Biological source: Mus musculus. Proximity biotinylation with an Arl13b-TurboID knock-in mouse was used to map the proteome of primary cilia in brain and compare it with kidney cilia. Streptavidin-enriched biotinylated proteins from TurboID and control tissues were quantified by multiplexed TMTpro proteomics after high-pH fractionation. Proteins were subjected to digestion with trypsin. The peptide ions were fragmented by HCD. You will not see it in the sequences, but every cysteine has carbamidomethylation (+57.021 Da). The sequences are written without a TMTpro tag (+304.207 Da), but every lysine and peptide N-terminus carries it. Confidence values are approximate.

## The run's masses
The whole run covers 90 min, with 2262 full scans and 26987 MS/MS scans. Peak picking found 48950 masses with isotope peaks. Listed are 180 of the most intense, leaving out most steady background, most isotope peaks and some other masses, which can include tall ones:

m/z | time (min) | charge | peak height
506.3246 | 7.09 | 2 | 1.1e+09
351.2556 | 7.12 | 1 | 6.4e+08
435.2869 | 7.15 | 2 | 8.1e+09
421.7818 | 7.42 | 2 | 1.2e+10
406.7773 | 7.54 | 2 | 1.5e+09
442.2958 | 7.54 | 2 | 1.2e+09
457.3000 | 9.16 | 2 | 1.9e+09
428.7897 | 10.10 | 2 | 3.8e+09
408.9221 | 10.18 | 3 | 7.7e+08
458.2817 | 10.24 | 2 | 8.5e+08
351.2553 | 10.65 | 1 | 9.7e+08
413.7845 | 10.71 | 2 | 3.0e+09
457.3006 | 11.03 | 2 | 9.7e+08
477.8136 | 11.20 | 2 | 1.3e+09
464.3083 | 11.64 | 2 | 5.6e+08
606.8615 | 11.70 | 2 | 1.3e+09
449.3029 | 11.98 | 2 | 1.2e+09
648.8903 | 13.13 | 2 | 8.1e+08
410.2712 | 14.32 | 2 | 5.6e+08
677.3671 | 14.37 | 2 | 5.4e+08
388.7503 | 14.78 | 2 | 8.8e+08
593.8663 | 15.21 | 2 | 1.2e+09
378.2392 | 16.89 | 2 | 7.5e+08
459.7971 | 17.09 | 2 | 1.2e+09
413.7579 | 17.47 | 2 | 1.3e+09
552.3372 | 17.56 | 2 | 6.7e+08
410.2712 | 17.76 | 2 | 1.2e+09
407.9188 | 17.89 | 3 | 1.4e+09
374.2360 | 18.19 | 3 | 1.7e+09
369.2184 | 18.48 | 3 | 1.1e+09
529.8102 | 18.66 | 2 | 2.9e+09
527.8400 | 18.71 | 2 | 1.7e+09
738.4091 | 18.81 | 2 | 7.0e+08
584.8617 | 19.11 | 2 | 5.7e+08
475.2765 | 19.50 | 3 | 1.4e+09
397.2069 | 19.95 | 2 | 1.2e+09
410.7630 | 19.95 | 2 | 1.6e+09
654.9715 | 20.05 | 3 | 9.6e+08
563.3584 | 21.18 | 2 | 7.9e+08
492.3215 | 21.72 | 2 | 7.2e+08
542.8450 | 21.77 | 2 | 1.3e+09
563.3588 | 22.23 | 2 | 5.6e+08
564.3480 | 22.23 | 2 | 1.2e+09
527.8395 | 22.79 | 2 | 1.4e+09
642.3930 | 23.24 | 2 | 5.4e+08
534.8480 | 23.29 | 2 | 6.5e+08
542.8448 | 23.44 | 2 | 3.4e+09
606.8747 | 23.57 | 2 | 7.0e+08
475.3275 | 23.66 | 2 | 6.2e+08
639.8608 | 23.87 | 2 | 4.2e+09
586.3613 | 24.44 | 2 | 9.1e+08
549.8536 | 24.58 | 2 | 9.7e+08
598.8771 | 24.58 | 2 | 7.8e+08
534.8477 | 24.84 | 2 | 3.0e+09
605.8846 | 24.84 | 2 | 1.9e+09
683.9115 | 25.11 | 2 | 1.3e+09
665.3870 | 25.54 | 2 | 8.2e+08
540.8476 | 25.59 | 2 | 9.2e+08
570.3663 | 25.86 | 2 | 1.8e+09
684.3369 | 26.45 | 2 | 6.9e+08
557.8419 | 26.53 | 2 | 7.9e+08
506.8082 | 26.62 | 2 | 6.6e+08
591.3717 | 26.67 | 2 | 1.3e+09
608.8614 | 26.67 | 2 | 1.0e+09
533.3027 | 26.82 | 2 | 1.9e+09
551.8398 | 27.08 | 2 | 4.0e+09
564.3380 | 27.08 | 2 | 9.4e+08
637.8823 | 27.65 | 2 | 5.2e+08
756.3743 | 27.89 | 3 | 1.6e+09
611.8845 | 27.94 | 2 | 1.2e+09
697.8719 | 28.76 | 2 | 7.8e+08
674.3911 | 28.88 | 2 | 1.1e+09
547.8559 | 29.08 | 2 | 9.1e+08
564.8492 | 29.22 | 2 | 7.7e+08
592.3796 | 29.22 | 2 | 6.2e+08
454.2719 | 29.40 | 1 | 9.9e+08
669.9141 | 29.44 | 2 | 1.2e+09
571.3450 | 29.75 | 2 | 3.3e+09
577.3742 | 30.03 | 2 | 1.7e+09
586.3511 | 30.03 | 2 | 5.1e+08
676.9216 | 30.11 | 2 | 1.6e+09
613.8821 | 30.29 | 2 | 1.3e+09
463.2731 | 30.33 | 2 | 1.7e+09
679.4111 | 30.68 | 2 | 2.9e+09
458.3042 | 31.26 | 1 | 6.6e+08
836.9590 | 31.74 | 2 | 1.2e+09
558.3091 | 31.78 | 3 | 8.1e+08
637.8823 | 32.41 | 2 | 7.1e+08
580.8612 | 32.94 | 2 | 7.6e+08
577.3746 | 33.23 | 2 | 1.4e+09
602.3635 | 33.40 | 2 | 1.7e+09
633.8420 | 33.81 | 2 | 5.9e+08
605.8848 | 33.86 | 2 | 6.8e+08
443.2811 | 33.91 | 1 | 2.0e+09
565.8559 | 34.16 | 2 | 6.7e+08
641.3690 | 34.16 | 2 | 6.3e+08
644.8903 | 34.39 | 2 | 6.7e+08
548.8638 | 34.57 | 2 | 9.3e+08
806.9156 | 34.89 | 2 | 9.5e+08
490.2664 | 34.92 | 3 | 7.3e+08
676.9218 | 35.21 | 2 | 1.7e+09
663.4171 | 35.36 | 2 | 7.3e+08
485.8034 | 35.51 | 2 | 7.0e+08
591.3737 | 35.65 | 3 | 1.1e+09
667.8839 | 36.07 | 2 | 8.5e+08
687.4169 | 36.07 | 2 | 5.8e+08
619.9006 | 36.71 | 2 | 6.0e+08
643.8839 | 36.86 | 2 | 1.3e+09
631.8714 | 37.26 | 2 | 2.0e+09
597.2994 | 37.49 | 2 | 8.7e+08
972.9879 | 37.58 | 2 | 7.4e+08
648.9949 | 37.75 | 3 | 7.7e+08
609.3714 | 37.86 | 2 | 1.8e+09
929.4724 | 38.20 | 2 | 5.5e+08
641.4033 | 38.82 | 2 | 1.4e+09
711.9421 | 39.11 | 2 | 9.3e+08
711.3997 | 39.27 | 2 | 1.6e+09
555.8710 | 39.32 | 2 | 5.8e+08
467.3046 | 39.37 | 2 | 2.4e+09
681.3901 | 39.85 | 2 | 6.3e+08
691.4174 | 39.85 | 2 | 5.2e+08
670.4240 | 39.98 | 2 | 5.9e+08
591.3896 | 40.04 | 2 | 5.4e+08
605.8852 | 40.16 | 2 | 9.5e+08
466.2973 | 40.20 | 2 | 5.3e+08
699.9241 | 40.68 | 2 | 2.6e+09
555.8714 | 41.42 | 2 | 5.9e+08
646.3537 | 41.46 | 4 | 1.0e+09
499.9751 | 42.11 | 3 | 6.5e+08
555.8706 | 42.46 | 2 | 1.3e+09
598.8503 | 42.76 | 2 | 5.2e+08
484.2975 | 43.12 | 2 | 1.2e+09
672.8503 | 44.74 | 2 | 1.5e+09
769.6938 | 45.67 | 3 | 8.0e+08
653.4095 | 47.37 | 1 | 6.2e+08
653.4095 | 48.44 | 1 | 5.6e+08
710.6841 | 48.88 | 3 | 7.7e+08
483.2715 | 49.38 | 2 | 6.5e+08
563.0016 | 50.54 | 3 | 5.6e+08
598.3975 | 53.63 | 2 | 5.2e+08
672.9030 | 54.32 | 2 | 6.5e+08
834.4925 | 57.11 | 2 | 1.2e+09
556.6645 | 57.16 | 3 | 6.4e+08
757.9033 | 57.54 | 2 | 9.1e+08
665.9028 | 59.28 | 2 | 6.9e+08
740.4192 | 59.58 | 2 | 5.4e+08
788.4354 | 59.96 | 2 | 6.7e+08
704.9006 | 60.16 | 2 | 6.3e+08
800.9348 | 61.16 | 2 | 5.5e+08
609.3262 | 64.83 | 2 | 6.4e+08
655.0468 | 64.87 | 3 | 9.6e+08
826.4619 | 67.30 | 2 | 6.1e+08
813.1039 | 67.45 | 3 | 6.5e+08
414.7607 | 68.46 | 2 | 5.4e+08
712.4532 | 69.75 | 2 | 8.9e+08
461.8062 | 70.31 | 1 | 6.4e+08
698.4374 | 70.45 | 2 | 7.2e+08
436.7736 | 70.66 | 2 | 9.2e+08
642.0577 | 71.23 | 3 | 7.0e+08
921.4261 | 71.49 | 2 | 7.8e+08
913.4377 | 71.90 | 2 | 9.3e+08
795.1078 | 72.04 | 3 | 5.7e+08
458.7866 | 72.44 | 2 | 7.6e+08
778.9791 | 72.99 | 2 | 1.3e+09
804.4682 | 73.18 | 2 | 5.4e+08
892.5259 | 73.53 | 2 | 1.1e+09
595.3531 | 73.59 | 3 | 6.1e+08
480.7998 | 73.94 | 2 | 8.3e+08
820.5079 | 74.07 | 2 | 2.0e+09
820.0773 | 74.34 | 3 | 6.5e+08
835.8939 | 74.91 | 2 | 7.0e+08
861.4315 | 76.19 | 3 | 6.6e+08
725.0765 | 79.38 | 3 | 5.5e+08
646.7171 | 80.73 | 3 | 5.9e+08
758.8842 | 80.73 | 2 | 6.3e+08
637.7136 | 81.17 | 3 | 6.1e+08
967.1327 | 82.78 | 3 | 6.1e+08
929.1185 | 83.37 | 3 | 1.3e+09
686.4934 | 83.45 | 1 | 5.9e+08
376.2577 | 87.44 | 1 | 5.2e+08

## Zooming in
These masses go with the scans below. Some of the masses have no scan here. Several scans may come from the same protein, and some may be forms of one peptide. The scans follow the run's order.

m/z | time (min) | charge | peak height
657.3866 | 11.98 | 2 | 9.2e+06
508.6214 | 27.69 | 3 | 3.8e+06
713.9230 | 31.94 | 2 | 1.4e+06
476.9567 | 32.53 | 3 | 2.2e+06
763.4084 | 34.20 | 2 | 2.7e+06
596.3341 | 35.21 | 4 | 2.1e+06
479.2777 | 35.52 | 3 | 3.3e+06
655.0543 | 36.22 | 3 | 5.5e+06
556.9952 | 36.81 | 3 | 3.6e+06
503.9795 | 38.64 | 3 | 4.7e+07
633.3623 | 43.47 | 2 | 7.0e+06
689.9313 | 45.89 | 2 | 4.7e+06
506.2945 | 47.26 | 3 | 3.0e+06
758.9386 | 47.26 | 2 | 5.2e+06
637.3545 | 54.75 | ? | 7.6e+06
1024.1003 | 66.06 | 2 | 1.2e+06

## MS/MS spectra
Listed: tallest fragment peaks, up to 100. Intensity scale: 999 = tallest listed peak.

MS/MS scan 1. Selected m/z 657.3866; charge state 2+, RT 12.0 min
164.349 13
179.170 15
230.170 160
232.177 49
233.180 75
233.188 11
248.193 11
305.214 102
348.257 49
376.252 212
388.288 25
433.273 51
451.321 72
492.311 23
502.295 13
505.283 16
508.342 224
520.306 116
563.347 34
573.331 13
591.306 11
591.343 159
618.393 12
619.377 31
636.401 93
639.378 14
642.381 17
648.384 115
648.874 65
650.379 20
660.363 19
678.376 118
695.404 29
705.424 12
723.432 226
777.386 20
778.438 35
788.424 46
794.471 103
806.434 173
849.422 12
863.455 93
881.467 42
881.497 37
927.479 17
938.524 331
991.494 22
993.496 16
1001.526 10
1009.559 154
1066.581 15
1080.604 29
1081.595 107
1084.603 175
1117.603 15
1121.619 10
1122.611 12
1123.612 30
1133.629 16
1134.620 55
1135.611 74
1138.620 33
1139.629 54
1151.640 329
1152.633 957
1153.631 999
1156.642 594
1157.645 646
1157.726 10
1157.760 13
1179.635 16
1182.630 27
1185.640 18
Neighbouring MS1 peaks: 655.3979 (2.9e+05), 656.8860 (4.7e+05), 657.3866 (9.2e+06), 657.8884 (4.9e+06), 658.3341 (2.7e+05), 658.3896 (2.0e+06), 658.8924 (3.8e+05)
Identified fragments: 938.524 = y7; 723.432 = y4; 508.342 = y2; 376.252 = b1; 806.434 = b6; 591.343 = b4; 678.376 = b5; 520.306 = b3; 648.384 = precursor-H2O++; 794.471 = y5; 305.214 = intact tag; 636.401 = y3; 863.455 = b7; 451.321 = y1; 648.874 = precursor-NH3++; 433.273 = b2; 348.257 = a1; 788.424 = b6-H2O; 881.497 = y6; 778.438 = a6; 563.347 = a4; 619.377 = y3-NH3; 492.311 = a3; 650.379 = a5; 660.363 = b5-H2O; 502.295 = b3-H2O; 573.331 = b4-H2O; 618.393 = y3-H2O; 705.424 = y4-H2O
Top hit: AGSASQGK
P(correct): 99%

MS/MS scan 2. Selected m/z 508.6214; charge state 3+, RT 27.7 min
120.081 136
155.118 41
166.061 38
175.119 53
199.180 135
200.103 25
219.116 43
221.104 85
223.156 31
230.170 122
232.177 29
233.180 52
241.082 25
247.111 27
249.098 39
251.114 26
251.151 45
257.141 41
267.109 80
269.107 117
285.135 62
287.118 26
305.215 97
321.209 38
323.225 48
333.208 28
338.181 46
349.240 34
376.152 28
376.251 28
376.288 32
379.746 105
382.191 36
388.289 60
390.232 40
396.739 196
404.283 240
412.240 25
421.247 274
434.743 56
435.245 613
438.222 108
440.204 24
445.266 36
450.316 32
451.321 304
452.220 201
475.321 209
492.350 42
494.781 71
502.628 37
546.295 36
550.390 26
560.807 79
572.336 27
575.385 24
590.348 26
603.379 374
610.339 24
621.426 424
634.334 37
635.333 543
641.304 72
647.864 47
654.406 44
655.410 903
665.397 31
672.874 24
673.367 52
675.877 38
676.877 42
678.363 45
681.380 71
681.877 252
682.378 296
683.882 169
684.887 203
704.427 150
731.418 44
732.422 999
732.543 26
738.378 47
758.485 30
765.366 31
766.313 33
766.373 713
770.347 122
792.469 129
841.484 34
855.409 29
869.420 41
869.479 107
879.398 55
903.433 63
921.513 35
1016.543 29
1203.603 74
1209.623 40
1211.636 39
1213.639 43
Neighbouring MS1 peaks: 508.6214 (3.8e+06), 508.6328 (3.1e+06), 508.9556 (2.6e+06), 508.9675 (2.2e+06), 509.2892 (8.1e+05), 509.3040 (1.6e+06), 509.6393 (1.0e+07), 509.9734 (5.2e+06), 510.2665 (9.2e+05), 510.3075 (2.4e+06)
Identified fragments: 766.373 = b5; 635.333 = b4; 621.426 = y3; 451.321 = y1; 452.220 = b6++; 379.746 = y4++; 305.215 = intact tag; 903.433 = b6; 738.378 = a5; 382.191 = int. MHL; 445.266 = y5++; 758.485 = y4; 376.251 = b1
Top hit: ASGDMHLGK
P(correct): 90%

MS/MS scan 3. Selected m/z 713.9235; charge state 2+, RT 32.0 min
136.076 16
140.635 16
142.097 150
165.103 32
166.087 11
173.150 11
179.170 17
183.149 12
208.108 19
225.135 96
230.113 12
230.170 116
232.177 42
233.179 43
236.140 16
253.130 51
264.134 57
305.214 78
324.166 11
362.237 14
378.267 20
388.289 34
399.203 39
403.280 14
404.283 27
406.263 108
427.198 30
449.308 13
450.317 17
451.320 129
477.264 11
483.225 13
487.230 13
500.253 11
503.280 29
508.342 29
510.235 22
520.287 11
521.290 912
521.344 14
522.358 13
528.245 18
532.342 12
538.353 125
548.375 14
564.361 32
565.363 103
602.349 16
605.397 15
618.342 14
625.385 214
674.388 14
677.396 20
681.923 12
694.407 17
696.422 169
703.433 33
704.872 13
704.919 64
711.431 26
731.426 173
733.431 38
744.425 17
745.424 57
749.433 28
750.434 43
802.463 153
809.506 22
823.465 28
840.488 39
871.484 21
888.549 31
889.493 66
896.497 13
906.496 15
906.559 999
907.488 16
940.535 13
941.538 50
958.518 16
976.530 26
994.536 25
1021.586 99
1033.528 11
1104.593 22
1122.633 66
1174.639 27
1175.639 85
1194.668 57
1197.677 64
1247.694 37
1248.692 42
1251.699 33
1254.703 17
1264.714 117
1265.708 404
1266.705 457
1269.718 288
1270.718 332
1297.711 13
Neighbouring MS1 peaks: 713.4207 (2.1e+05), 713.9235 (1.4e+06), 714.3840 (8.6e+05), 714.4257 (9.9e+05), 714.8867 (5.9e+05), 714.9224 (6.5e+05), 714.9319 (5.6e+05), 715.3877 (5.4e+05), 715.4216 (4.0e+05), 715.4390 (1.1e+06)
Identified fragments: 906.559 = y6; 521.290 = b2; 625.385 = y3; 731.426 = b4; 696.422 = y4; 802.463 = b5; 451.320 = y1; 538.353 = y2; 406.263 = b1; 1021.586 = y7; 305.214 = intact tag; 889.493 = b6; 704.919 = precursor-H2O++; 703.433 = a4; 888.549 = y6-H2O; 503.280 = b2-H2O; 976.530 = b7; 809.506 = y5; 871.484 = b6-H2O; 378.267 = a1; 958.518 = b7-H2O; 618.342 = b3
Top hit: TDPLASSK
P(correct): 99%

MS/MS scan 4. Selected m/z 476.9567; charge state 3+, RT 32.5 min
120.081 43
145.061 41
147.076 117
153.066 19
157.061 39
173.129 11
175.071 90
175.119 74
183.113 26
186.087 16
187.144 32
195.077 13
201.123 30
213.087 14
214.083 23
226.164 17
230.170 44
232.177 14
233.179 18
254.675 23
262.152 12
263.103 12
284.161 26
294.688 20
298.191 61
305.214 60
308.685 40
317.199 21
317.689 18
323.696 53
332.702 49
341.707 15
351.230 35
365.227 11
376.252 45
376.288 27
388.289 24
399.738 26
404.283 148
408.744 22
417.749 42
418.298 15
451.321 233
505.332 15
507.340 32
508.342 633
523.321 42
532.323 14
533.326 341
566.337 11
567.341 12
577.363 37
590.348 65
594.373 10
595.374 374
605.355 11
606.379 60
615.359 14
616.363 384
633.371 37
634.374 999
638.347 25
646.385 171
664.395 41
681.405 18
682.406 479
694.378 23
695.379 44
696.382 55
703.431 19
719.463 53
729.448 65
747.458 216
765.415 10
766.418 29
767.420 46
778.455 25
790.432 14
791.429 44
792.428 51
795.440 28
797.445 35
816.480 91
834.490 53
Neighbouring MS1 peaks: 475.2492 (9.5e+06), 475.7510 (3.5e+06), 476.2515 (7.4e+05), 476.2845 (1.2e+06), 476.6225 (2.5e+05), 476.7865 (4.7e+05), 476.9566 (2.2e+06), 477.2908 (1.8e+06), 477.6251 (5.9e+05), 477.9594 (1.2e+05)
Identified fragments: 634.374 = b3; 508.342 = y2; 682.406 = y4; 616.363 = b3-H2O; 595.374 = y3; 533.326 = b2; 451.321 = y1; 747.458 = b4; 404.283 = b1; 147.076 = int. SS-CO; 816.480 = b5-H2O; 175.071 = int. SS; 729.448 = b4-H2O; 298.191 = y3++; 606.379 = a3; 305.214 = intact tag; 719.463 = a4; 834.490 = b5; 332.702 = y4-H2O++; 664.395 = y4-H2O; 145.061 = int. SG; 157.061 = int. SS-H2O; 577.363 = y3-H2O; 201.123 = int. IS; 376.288 = a1; 183.113 = int. IS-H2O; 254.675 = y2++; 226.164 = y1++; 341.707 = y4++; 505.332 = a2; 173.129 = int. IS-CO
Top hit: VETISSGK
P(correct): 99%

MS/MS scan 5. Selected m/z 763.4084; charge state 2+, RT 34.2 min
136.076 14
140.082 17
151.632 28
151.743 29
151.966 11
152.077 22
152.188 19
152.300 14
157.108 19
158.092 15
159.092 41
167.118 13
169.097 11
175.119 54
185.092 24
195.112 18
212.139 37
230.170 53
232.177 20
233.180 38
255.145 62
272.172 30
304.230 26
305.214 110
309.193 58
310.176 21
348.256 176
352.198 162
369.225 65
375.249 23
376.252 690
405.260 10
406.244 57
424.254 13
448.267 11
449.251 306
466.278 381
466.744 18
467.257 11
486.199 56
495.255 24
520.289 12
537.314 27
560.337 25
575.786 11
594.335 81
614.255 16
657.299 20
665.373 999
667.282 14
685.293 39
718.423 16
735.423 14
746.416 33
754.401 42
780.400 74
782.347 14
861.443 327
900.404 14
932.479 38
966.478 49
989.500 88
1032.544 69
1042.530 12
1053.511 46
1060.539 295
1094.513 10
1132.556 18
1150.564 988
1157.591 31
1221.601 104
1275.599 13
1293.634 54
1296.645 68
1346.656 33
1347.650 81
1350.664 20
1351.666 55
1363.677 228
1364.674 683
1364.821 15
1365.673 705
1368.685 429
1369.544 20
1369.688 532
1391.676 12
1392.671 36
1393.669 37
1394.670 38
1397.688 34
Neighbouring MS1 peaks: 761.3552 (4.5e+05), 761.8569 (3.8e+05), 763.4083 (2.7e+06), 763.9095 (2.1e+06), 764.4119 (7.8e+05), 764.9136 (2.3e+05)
Identified fragments: 665.373 = y7; 1150.564 = y11; 376.252 = b1; 466.278 = y4; 861.443 = b5; 449.251 = y4-NH3; 1060.539 = b8; 348.256 = a1; 352.198 = y3-NH3; 305.214 = intact tag; 989.500 = b7; 594.335 = y6; 780.400 = y8; 1032.544 = a8; 369.225 = y3; 255.145 = y2-NH3; 486.199 = int. PSWD; 175.119 = y1; 966.478 = y9; 1053.511 = y10; 754.401 = precursor-H2O++; 159.092 = immonium W; 932.479 = b6; 746.416 = b4; 1157.591 = b9; 272.172 = y2; 537.314 = y5; 560.337 = b3; 185.092 = int. PS; 157.108 = y1-H2O; 1132.556 = y11-H2O; 195.112 = int. PP; 718.423 = a4; 614.255 = int. PSWDAG; 158.092 = y1-NH3; 167.118 = int. PP-CO; 1042.530 = b8-H2O; 520.289 = y5-NH3; 448.267 = y4-H2O; 169.097 = int. AP; 575.786 = y11++
Top hit: APSWDAGAPPPR
P(correct): 99%

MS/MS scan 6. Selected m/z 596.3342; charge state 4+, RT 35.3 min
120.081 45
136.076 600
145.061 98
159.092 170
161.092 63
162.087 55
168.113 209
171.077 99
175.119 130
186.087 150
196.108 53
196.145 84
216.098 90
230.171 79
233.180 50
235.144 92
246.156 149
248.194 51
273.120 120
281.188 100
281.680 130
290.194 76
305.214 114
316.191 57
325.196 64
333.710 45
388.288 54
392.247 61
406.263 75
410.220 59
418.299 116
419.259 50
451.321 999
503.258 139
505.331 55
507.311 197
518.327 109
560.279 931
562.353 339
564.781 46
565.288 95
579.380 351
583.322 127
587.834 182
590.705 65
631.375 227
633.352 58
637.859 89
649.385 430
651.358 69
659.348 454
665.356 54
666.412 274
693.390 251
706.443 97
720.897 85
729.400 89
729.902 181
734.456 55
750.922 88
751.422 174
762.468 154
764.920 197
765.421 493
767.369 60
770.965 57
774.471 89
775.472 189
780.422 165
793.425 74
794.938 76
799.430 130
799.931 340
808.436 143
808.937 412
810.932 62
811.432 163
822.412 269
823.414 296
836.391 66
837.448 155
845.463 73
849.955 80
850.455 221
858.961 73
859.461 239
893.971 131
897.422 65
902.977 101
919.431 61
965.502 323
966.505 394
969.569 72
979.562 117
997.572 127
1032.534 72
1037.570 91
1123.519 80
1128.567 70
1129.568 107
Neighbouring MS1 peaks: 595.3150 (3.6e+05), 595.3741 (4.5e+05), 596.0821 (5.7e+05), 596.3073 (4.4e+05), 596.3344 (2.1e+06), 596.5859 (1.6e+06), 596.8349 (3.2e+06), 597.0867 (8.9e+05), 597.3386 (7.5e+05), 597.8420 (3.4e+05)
Identified fragments: 451.321 = y1; 649.385 = b4; 966.505 = b16++; 579.380 = y2; 562.353 = b3; 666.412 = y3; 631.375 = b4-H2O; 764.920 = b12++; 762.468 = b5; 808.436 = b13++; 893.971 = b15-NH3++; 281.680 = y2-NH3++; 799.430 = b13-H2O++; 305.214 = intact tag; 729.400 = b11++; 849.955 = b14-H2O++; 290.194 = y2++; 858.961 = b14++; 325.196 = y3-NH3++; 810.932 = y12++; 392.247 = b1; 505.331 = b2; 333.710 = y3++
Top hit: SIGSLPEREPSASTSQK
P(correct): 99%

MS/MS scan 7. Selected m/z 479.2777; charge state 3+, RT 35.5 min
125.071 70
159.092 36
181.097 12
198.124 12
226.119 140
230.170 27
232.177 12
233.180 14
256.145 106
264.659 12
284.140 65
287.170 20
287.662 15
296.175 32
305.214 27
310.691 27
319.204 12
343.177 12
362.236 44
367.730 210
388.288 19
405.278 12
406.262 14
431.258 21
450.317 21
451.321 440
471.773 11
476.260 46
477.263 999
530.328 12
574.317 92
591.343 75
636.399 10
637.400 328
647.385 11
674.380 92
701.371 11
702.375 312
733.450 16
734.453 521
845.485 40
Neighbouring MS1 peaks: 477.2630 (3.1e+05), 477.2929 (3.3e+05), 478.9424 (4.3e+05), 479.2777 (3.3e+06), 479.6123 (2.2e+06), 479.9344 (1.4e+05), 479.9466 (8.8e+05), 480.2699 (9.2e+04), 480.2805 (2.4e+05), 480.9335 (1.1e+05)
Identified fragments: 477.263 = b2; 734.453 = y3; 451.321 = y1; 637.400 = y2; 702.375 = b4; 367.730 = y3++; 226.119 = int. PQ; 256.145 = int. PW-CO; 574.317 = b3; 674.380 = a4; 284.140 = int. PW; 362.236 = b1; 845.485 = y4-NH3; 159.092 = immonium W; 310.691 = y2-NH3++; 305.214 = intact tag; 319.204 = y2++; 198.124 = int. PQ-CO; 471.773 = y5-NH3++
Top hit: GDPQPWK
P(correct): 99%

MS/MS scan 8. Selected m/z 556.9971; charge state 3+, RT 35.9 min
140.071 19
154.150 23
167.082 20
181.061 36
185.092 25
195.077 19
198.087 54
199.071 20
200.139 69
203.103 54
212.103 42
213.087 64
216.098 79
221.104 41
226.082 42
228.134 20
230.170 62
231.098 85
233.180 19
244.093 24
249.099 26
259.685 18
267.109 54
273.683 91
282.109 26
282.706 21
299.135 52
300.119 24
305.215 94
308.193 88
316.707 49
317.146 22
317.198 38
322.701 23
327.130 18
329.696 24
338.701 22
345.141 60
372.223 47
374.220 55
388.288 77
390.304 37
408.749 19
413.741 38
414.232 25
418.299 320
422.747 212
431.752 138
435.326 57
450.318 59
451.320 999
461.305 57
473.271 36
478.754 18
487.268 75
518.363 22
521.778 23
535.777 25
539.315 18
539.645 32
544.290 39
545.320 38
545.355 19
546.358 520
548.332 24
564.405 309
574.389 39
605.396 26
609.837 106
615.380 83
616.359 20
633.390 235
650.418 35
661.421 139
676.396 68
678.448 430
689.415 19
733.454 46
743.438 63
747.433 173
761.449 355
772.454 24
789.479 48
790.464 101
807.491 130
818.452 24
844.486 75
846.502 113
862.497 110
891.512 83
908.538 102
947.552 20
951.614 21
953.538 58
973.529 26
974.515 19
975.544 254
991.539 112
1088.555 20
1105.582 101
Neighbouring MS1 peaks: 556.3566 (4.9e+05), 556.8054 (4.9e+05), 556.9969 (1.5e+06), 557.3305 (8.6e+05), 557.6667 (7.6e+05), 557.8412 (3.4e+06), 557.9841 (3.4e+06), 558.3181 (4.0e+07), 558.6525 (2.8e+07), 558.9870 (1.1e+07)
Identified fragments: 451.320 = y1; 546.358 = b2; 678.448 = y3; 761.449 = b4; 418.299 = b1; 564.405 = y2; 633.390 = b3; 661.421 = y3-NH3; 807.491 = y4; 991.539 = b6; 862.497 = b5; 908.538 = y5; 790.464 = y4-NH3; 1105.582 = b7; 305.215 = intact tag; 231.098 = int. TE; 891.512 = y5-NH3; 615.380 = b3-H2O; 216.098 = int. QS; 844.486 = b5-H2O; 200.139 = int. NL-CO; 213.087 = int. TE-H2O; 743.438 = b4-H2O; 345.141 = int. TEN; 203.103 = int. TE-CO; 198.087 = int. QS-H2O; 299.135 = int. SQT-H2O; 789.479 = y4-H2O; 733.454 = a4; 226.082 = int. EN-H2O; 390.304 = a1; 973.529 = b6-H2O; 605.396 = a3; 244.093 = int. EN; 317.146 = int. SQT; 518.363 = a2; 282.706 = y2++; 1088.555 = b7-NH3; 616.359 = b3-NH3; 228.134 = int. NL; 974.515 = b6-NH3; 327.130 = int. TEN-H2O
Top hit: LQSQTENLK
P(correct): 99%

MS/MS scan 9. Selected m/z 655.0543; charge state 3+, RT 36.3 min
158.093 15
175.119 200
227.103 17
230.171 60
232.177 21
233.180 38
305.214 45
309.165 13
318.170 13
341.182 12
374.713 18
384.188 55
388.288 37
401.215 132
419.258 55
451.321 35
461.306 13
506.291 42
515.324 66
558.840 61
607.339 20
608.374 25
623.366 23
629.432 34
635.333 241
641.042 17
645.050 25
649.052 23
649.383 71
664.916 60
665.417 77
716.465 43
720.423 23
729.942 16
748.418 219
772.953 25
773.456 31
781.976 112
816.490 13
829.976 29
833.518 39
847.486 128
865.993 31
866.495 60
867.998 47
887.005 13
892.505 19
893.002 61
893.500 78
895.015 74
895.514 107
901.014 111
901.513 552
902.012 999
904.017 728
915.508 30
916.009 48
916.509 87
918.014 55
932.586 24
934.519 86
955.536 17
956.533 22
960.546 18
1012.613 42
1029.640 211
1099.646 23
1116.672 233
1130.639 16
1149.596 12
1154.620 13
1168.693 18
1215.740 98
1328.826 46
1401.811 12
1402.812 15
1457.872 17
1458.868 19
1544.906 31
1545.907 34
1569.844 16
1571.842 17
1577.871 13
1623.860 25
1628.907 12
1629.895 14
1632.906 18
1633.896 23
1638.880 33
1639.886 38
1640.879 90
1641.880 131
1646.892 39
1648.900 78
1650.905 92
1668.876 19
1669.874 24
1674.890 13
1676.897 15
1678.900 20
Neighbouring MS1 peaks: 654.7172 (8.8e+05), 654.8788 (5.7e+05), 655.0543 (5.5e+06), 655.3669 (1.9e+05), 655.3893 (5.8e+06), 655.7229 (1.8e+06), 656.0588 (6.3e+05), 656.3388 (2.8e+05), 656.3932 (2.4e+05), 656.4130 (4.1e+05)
Identified fragments: 635.333 = b3; 1116.672 = y7; 748.418 = b4; 1029.640 = y6; 175.119 = y1; 401.215 = y3; 847.486 = b5; 781.976 = b9++; 895.514 = b11++ isotope; 1215.740 = y8; 916.509 = b6-H2O; 934.519 = b6; 665.417 = y9++ isotope; 895.015 = b11++; 649.383 = precursor-NH3+++; 515.324 = y6++; 558.840 = y7++; 664.916 = y9++; 384.188 = y3-NH3; 419.258 = b1; 1328.826 = y9; 305.214 = intact tag; 716.465 = int. SPVK; 1012.613 = y6-NH3; 506.291 = b2; 833.518 = y4; 629.432 = int. PVK; 1545.907 = b9-NH3; 773.456 = b9-NH3++; 1544.906 = y11; 608.374 = y8++; 772.953 = y11++; 932.586 = y5; 720.423 = a4; 1099.646 = y7-NH3; 649.052 = precursor-H2O+++; 607.339 = a3; 1458.868 = y10 isotope; 1457.872 = y10; 1130.639 = b8; 158.093 = y1-NH3; 816.490 = y4-NH3
Top hit: NSELVSPVKPER
P(correct): 99%

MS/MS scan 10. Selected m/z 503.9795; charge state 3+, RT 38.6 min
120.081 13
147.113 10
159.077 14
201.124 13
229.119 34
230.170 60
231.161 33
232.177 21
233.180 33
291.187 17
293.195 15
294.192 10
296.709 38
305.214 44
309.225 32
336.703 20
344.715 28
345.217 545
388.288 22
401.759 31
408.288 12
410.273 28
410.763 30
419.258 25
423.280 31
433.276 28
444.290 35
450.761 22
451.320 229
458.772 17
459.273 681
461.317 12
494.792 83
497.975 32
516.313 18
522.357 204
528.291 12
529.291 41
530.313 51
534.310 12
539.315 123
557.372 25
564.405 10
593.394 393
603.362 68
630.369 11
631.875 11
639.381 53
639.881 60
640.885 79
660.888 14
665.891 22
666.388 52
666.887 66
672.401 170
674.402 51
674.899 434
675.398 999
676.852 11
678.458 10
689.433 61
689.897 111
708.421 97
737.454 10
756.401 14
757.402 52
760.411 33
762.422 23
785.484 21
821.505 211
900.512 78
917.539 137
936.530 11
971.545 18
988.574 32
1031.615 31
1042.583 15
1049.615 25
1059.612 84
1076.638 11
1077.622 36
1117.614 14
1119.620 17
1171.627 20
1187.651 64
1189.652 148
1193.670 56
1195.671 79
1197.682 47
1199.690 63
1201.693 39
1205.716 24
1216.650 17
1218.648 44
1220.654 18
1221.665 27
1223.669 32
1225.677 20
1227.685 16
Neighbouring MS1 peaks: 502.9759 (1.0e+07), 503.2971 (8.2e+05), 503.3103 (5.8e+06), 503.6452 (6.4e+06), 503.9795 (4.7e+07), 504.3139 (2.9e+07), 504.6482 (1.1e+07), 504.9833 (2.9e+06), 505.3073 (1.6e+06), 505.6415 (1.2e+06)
Identified fragments: 459.273 = b5++; 345.217 = b3++; 593.394 = y3; 451.320 = y1; 821.505 = y5; 522.357 = y2; 672.401 = b3-NH3; 917.539 = b5; 708.421 = y4; 1059.612 = b7; 494.792 = b6++; 900.512 = b5-NH3; 689.433 = b3; 530.313 = b7++; 305.214 = intact tag; 229.119 = int. LD; 231.161 = b1++; 988.574 = b6; 497.975 = precursor-H2O+++; 401.759 = b4++; 1031.615 = y7-H2O; 557.372 = b2-NH3; 1049.615 = y7; 450.761 = b5-NH3++; 785.484 = b4-NH3; 336.703 = b3-NH3++; 971.545 = b6-NH3; 1042.583 = b7-NH3; 201.124 = int. LD-CO; 461.317 = b1; 936.530 = y6
Top hit: RLDLDAAK
P(correct): 99%

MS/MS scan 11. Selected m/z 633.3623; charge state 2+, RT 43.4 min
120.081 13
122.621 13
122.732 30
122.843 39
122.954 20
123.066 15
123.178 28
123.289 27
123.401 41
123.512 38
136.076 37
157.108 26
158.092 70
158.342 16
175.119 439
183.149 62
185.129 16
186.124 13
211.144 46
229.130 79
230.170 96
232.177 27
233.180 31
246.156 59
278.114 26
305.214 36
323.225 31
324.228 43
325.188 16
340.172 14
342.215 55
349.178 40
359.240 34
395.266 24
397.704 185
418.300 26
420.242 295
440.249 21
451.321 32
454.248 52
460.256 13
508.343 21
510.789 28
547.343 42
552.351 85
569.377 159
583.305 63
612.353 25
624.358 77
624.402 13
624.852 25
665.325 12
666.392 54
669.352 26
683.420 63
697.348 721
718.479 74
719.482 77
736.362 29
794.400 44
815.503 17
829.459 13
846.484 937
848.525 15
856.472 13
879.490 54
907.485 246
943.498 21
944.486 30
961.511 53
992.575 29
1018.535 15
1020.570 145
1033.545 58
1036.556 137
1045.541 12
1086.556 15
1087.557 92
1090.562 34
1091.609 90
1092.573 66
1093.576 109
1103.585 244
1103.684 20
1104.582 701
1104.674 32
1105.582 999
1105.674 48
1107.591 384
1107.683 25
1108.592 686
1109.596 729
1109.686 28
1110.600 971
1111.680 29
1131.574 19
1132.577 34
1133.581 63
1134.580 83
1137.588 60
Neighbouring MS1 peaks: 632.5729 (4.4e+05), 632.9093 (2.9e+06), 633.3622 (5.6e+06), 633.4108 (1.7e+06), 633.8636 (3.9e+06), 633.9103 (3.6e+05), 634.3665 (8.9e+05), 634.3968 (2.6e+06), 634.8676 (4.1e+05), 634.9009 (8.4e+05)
Identified fragments: 846.484 = y7; 697.348 = b3; 175.119 = y1; 420.242 = b1; 907.485 = b5; 569.377 = y5; 1020.570 = b6; 1091.609 = b7; 552.351 = y5-NH3; 229.130 = y2-NH3; 624.358 = precursor-H2O++; 158.092 = y1-NH3; 583.305 = b2; 683.420 = y6; 246.156 = y2; 342.215 = y6++; 879.490 = a5; 666.392 = y6-NH3; 794.400 = b4; 324.228 = int. PLL; 136.076 = immonium Y; 305.214 = intact tag; 359.240 = y3; 992.575 = a6; 669.352 = a3; 157.108 = y1-H2O; 624.852 = precursor-NH3++; 395.266 = int. PLLA; 325.188 = int. NPL; 829.459 = y7-NH3
Top hit: DYNPLLAR
P(correct): 99%

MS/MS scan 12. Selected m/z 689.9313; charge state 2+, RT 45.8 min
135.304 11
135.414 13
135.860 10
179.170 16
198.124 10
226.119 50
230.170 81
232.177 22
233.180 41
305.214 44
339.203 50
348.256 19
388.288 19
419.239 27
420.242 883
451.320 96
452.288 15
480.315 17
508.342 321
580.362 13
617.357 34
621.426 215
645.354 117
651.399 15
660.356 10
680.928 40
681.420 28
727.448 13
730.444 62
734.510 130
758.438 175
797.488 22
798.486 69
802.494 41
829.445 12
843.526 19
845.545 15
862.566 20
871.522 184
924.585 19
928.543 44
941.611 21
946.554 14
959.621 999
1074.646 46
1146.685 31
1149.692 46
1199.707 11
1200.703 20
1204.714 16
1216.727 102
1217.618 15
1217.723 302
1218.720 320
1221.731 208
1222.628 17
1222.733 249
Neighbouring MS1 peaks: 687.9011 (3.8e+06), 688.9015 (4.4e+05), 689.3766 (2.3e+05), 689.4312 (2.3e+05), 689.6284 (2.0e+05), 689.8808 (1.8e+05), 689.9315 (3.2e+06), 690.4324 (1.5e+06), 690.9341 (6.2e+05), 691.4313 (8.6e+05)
Identified fragments: 959.621 = y6; 420.242 = b1; 508.342 = y2; 621.426 = y3; 871.522 = b5; 758.438 = b4; 734.510 = y4; 645.354 = b3; 451.320 = y1; 730.444 = a4; 226.119 = int. PQ; 339.203 = int. PQL; 928.543 = b6; 305.214 = intact tag; 680.928 = precursor-H2O++; 617.357 = a3; 681.420 = precursor-NH3++; 862.566 = y5; 843.526 = a5; 480.315 = y6++; 452.288 = int. PQLL; 845.545 = y5-NH3; 198.124 = int. PQ-CO
Top hit: DPQLLGK
P(correct): 99%

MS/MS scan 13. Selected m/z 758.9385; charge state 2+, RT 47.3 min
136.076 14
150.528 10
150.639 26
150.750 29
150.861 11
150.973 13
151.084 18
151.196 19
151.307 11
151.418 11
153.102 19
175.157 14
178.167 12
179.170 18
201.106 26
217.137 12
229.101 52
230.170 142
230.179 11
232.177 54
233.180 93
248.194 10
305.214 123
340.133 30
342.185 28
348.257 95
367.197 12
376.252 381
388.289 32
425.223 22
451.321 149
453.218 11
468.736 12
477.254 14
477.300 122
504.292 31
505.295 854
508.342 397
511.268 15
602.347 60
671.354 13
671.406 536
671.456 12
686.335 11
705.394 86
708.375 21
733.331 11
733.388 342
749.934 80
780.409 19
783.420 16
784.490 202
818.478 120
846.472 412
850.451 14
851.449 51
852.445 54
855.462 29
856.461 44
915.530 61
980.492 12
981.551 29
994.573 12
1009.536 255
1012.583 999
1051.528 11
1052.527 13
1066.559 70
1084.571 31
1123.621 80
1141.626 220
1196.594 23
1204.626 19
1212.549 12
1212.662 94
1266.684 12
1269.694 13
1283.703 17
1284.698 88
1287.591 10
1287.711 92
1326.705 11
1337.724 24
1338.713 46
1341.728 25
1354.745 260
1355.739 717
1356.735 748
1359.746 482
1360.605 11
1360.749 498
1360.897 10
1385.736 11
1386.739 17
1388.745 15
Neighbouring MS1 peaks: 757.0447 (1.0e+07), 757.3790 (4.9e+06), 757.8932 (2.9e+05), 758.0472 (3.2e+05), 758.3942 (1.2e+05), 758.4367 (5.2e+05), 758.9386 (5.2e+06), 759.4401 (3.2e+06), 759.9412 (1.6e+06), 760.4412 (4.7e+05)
Identified fragments: 1012.583 = y6; 505.295 = b2; 671.406 = y3; 846.472 = b5; 508.342 = y2; 376.252 = b1; 733.388 = b4; 1009.536 = b6; 1141.626 = y7; 784.490 = y4; 451.321 = y1; 305.214 = intact tag; 477.300 = a2; 818.478 = a5; 348.257 = a1; 705.394 = a4; 1123.621 = y7-H2O; 749.934 = precursor-H2O++; 1066.559 = b7; 915.530 = y5; 602.347 = b3; 229.101 = int. PM; 342.185 = int. PMI; 201.106 = int. PM-CO; 136.076 = immonium Y
Top hit: AEPMIYGK
P(correct): 99%

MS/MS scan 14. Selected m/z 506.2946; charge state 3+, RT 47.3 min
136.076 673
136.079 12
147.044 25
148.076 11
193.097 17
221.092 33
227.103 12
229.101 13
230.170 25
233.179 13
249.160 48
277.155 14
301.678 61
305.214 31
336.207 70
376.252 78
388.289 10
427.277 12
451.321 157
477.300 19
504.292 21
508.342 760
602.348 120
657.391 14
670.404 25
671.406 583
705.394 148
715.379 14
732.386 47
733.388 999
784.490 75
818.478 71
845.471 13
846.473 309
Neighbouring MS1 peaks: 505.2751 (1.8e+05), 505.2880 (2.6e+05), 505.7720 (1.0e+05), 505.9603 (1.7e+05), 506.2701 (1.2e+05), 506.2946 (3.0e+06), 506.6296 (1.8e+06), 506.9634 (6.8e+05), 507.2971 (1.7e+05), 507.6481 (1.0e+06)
The same neutral mass as scan 13, in a different charge state and at about the same time. Shared peaks include scan 13's b1, b3, b4, b5, y1, y2, y3 and y4.
Identified fragments: 733.388 = b4; 508.342 = y2; 136.076 = immonium Y; 671.406 = y3; 846.473 = b5; 451.321 = y1; 705.394 = a4; 602.348 = b3; 376.252 = b1; 784.490 = y4; 818.478 = a5; 336.207 = y3++; 249.160 = int. IY-CO; 221.092 = int. YG; 305.214 = intact tag; 477.300 = a2; 193.097 = int. YG-CO; 277.155 = int. IY; 715.379 = b4-H2O; 229.101 = int. PM; 227.103 = int. EP
Top hit: AEPMIYGK
P(correct): 99%

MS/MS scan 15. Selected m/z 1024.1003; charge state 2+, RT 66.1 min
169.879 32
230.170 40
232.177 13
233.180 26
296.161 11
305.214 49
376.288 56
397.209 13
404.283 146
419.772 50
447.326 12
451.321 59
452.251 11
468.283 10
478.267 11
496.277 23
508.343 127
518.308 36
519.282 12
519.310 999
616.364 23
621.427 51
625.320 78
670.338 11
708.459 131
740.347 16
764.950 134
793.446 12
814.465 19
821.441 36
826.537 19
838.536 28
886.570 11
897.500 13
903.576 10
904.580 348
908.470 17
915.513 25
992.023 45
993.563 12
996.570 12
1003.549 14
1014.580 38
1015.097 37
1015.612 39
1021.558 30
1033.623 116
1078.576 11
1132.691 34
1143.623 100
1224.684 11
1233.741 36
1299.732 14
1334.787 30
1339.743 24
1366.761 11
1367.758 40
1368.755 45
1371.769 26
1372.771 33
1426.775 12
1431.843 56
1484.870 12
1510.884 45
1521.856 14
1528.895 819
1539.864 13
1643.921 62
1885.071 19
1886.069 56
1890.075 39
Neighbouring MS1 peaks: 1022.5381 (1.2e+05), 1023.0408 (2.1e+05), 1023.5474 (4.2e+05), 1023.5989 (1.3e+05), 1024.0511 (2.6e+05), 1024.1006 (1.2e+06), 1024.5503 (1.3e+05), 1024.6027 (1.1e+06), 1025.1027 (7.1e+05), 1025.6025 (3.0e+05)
Identified fragments: 519.310 = b2; 1528.895 = y12; 904.580 = y6; 404.283 = b1; 764.950 = y12++; 708.459 = y4; 508.343 = y2; 1033.623 = y7; 1143.623 = b8; 625.320 = int. PPTTVE; 1643.921 = y13; 451.321 = y1; 1431.843 = y11; 376.288 = a1; 621.427 = y3; 305.214 = intact tag; 1510.884 = y12-H2O; 1015.612 = y7-H2O; 1014.580 = b7; 1015.097 = precursor-H2O++; 1233.741 = y9; 1132.691 = y8; 1334.787 = y10; 915.513 = b6; 1339.743 = b10; 616.364 = b3; 496.277 = int. PPTTV; 814.465 = b5; 1521.856 = b12-H2O; 397.209 = int. PPTT; 1539.864 = b12; 897.500 = b6-H2O; 996.570 = b7-H2O; 1426.775 = b11; 886.570 = y6-H2O; 296.161 = int. PPT
Top hit: VDPPTTVEPVSLGK
P(correct): 99%

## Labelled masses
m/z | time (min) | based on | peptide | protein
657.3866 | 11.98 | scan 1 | AGSASQGK | Gprin1
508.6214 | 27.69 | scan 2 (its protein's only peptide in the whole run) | ASGDMHLGK | Tbc1d9b (rests on one peptide)
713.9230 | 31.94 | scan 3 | TDPLASSK | Gprin1
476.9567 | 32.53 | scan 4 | VETISSGK | Gprin1
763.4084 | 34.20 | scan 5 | APSWDAGAPPPR | Gprin1
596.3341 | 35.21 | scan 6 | SIGSLPEREPSASTSQK | Gprin1
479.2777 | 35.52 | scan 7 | GDPQPWK | Gprin1
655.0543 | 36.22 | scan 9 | NSELVSPVKPER | Gprin1
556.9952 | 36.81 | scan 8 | LQSQTENLK | -
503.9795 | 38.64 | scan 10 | RLDLDAAK | Sh3glb1
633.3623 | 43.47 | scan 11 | DYNPLLAR | Mapre3
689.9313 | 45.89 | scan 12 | DPQLLGK | Gprin1 (or a close relative)
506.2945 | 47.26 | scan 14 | AEPMIYGK | Gprin1
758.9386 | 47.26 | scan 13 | AEPMIYGK | Gprin1
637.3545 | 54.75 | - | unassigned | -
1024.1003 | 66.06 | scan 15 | VDPPTTVEPVSLGK | Gprin1

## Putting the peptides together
- Scans 1, 3, 4, 5, 6, 7, 9, 12, 13, 14 and 15: 10 peptides of G protein-regulated inducer of neurite outgrowth 1 (Gprin1, Q3UNH4). These scans cover residues 138-145, 194-201, 304-310, 364-375, 459-465, 475-490, 602-615, 665-681 and 712-723 of its 932 residues. 1 of the peptides could also come from a close relative.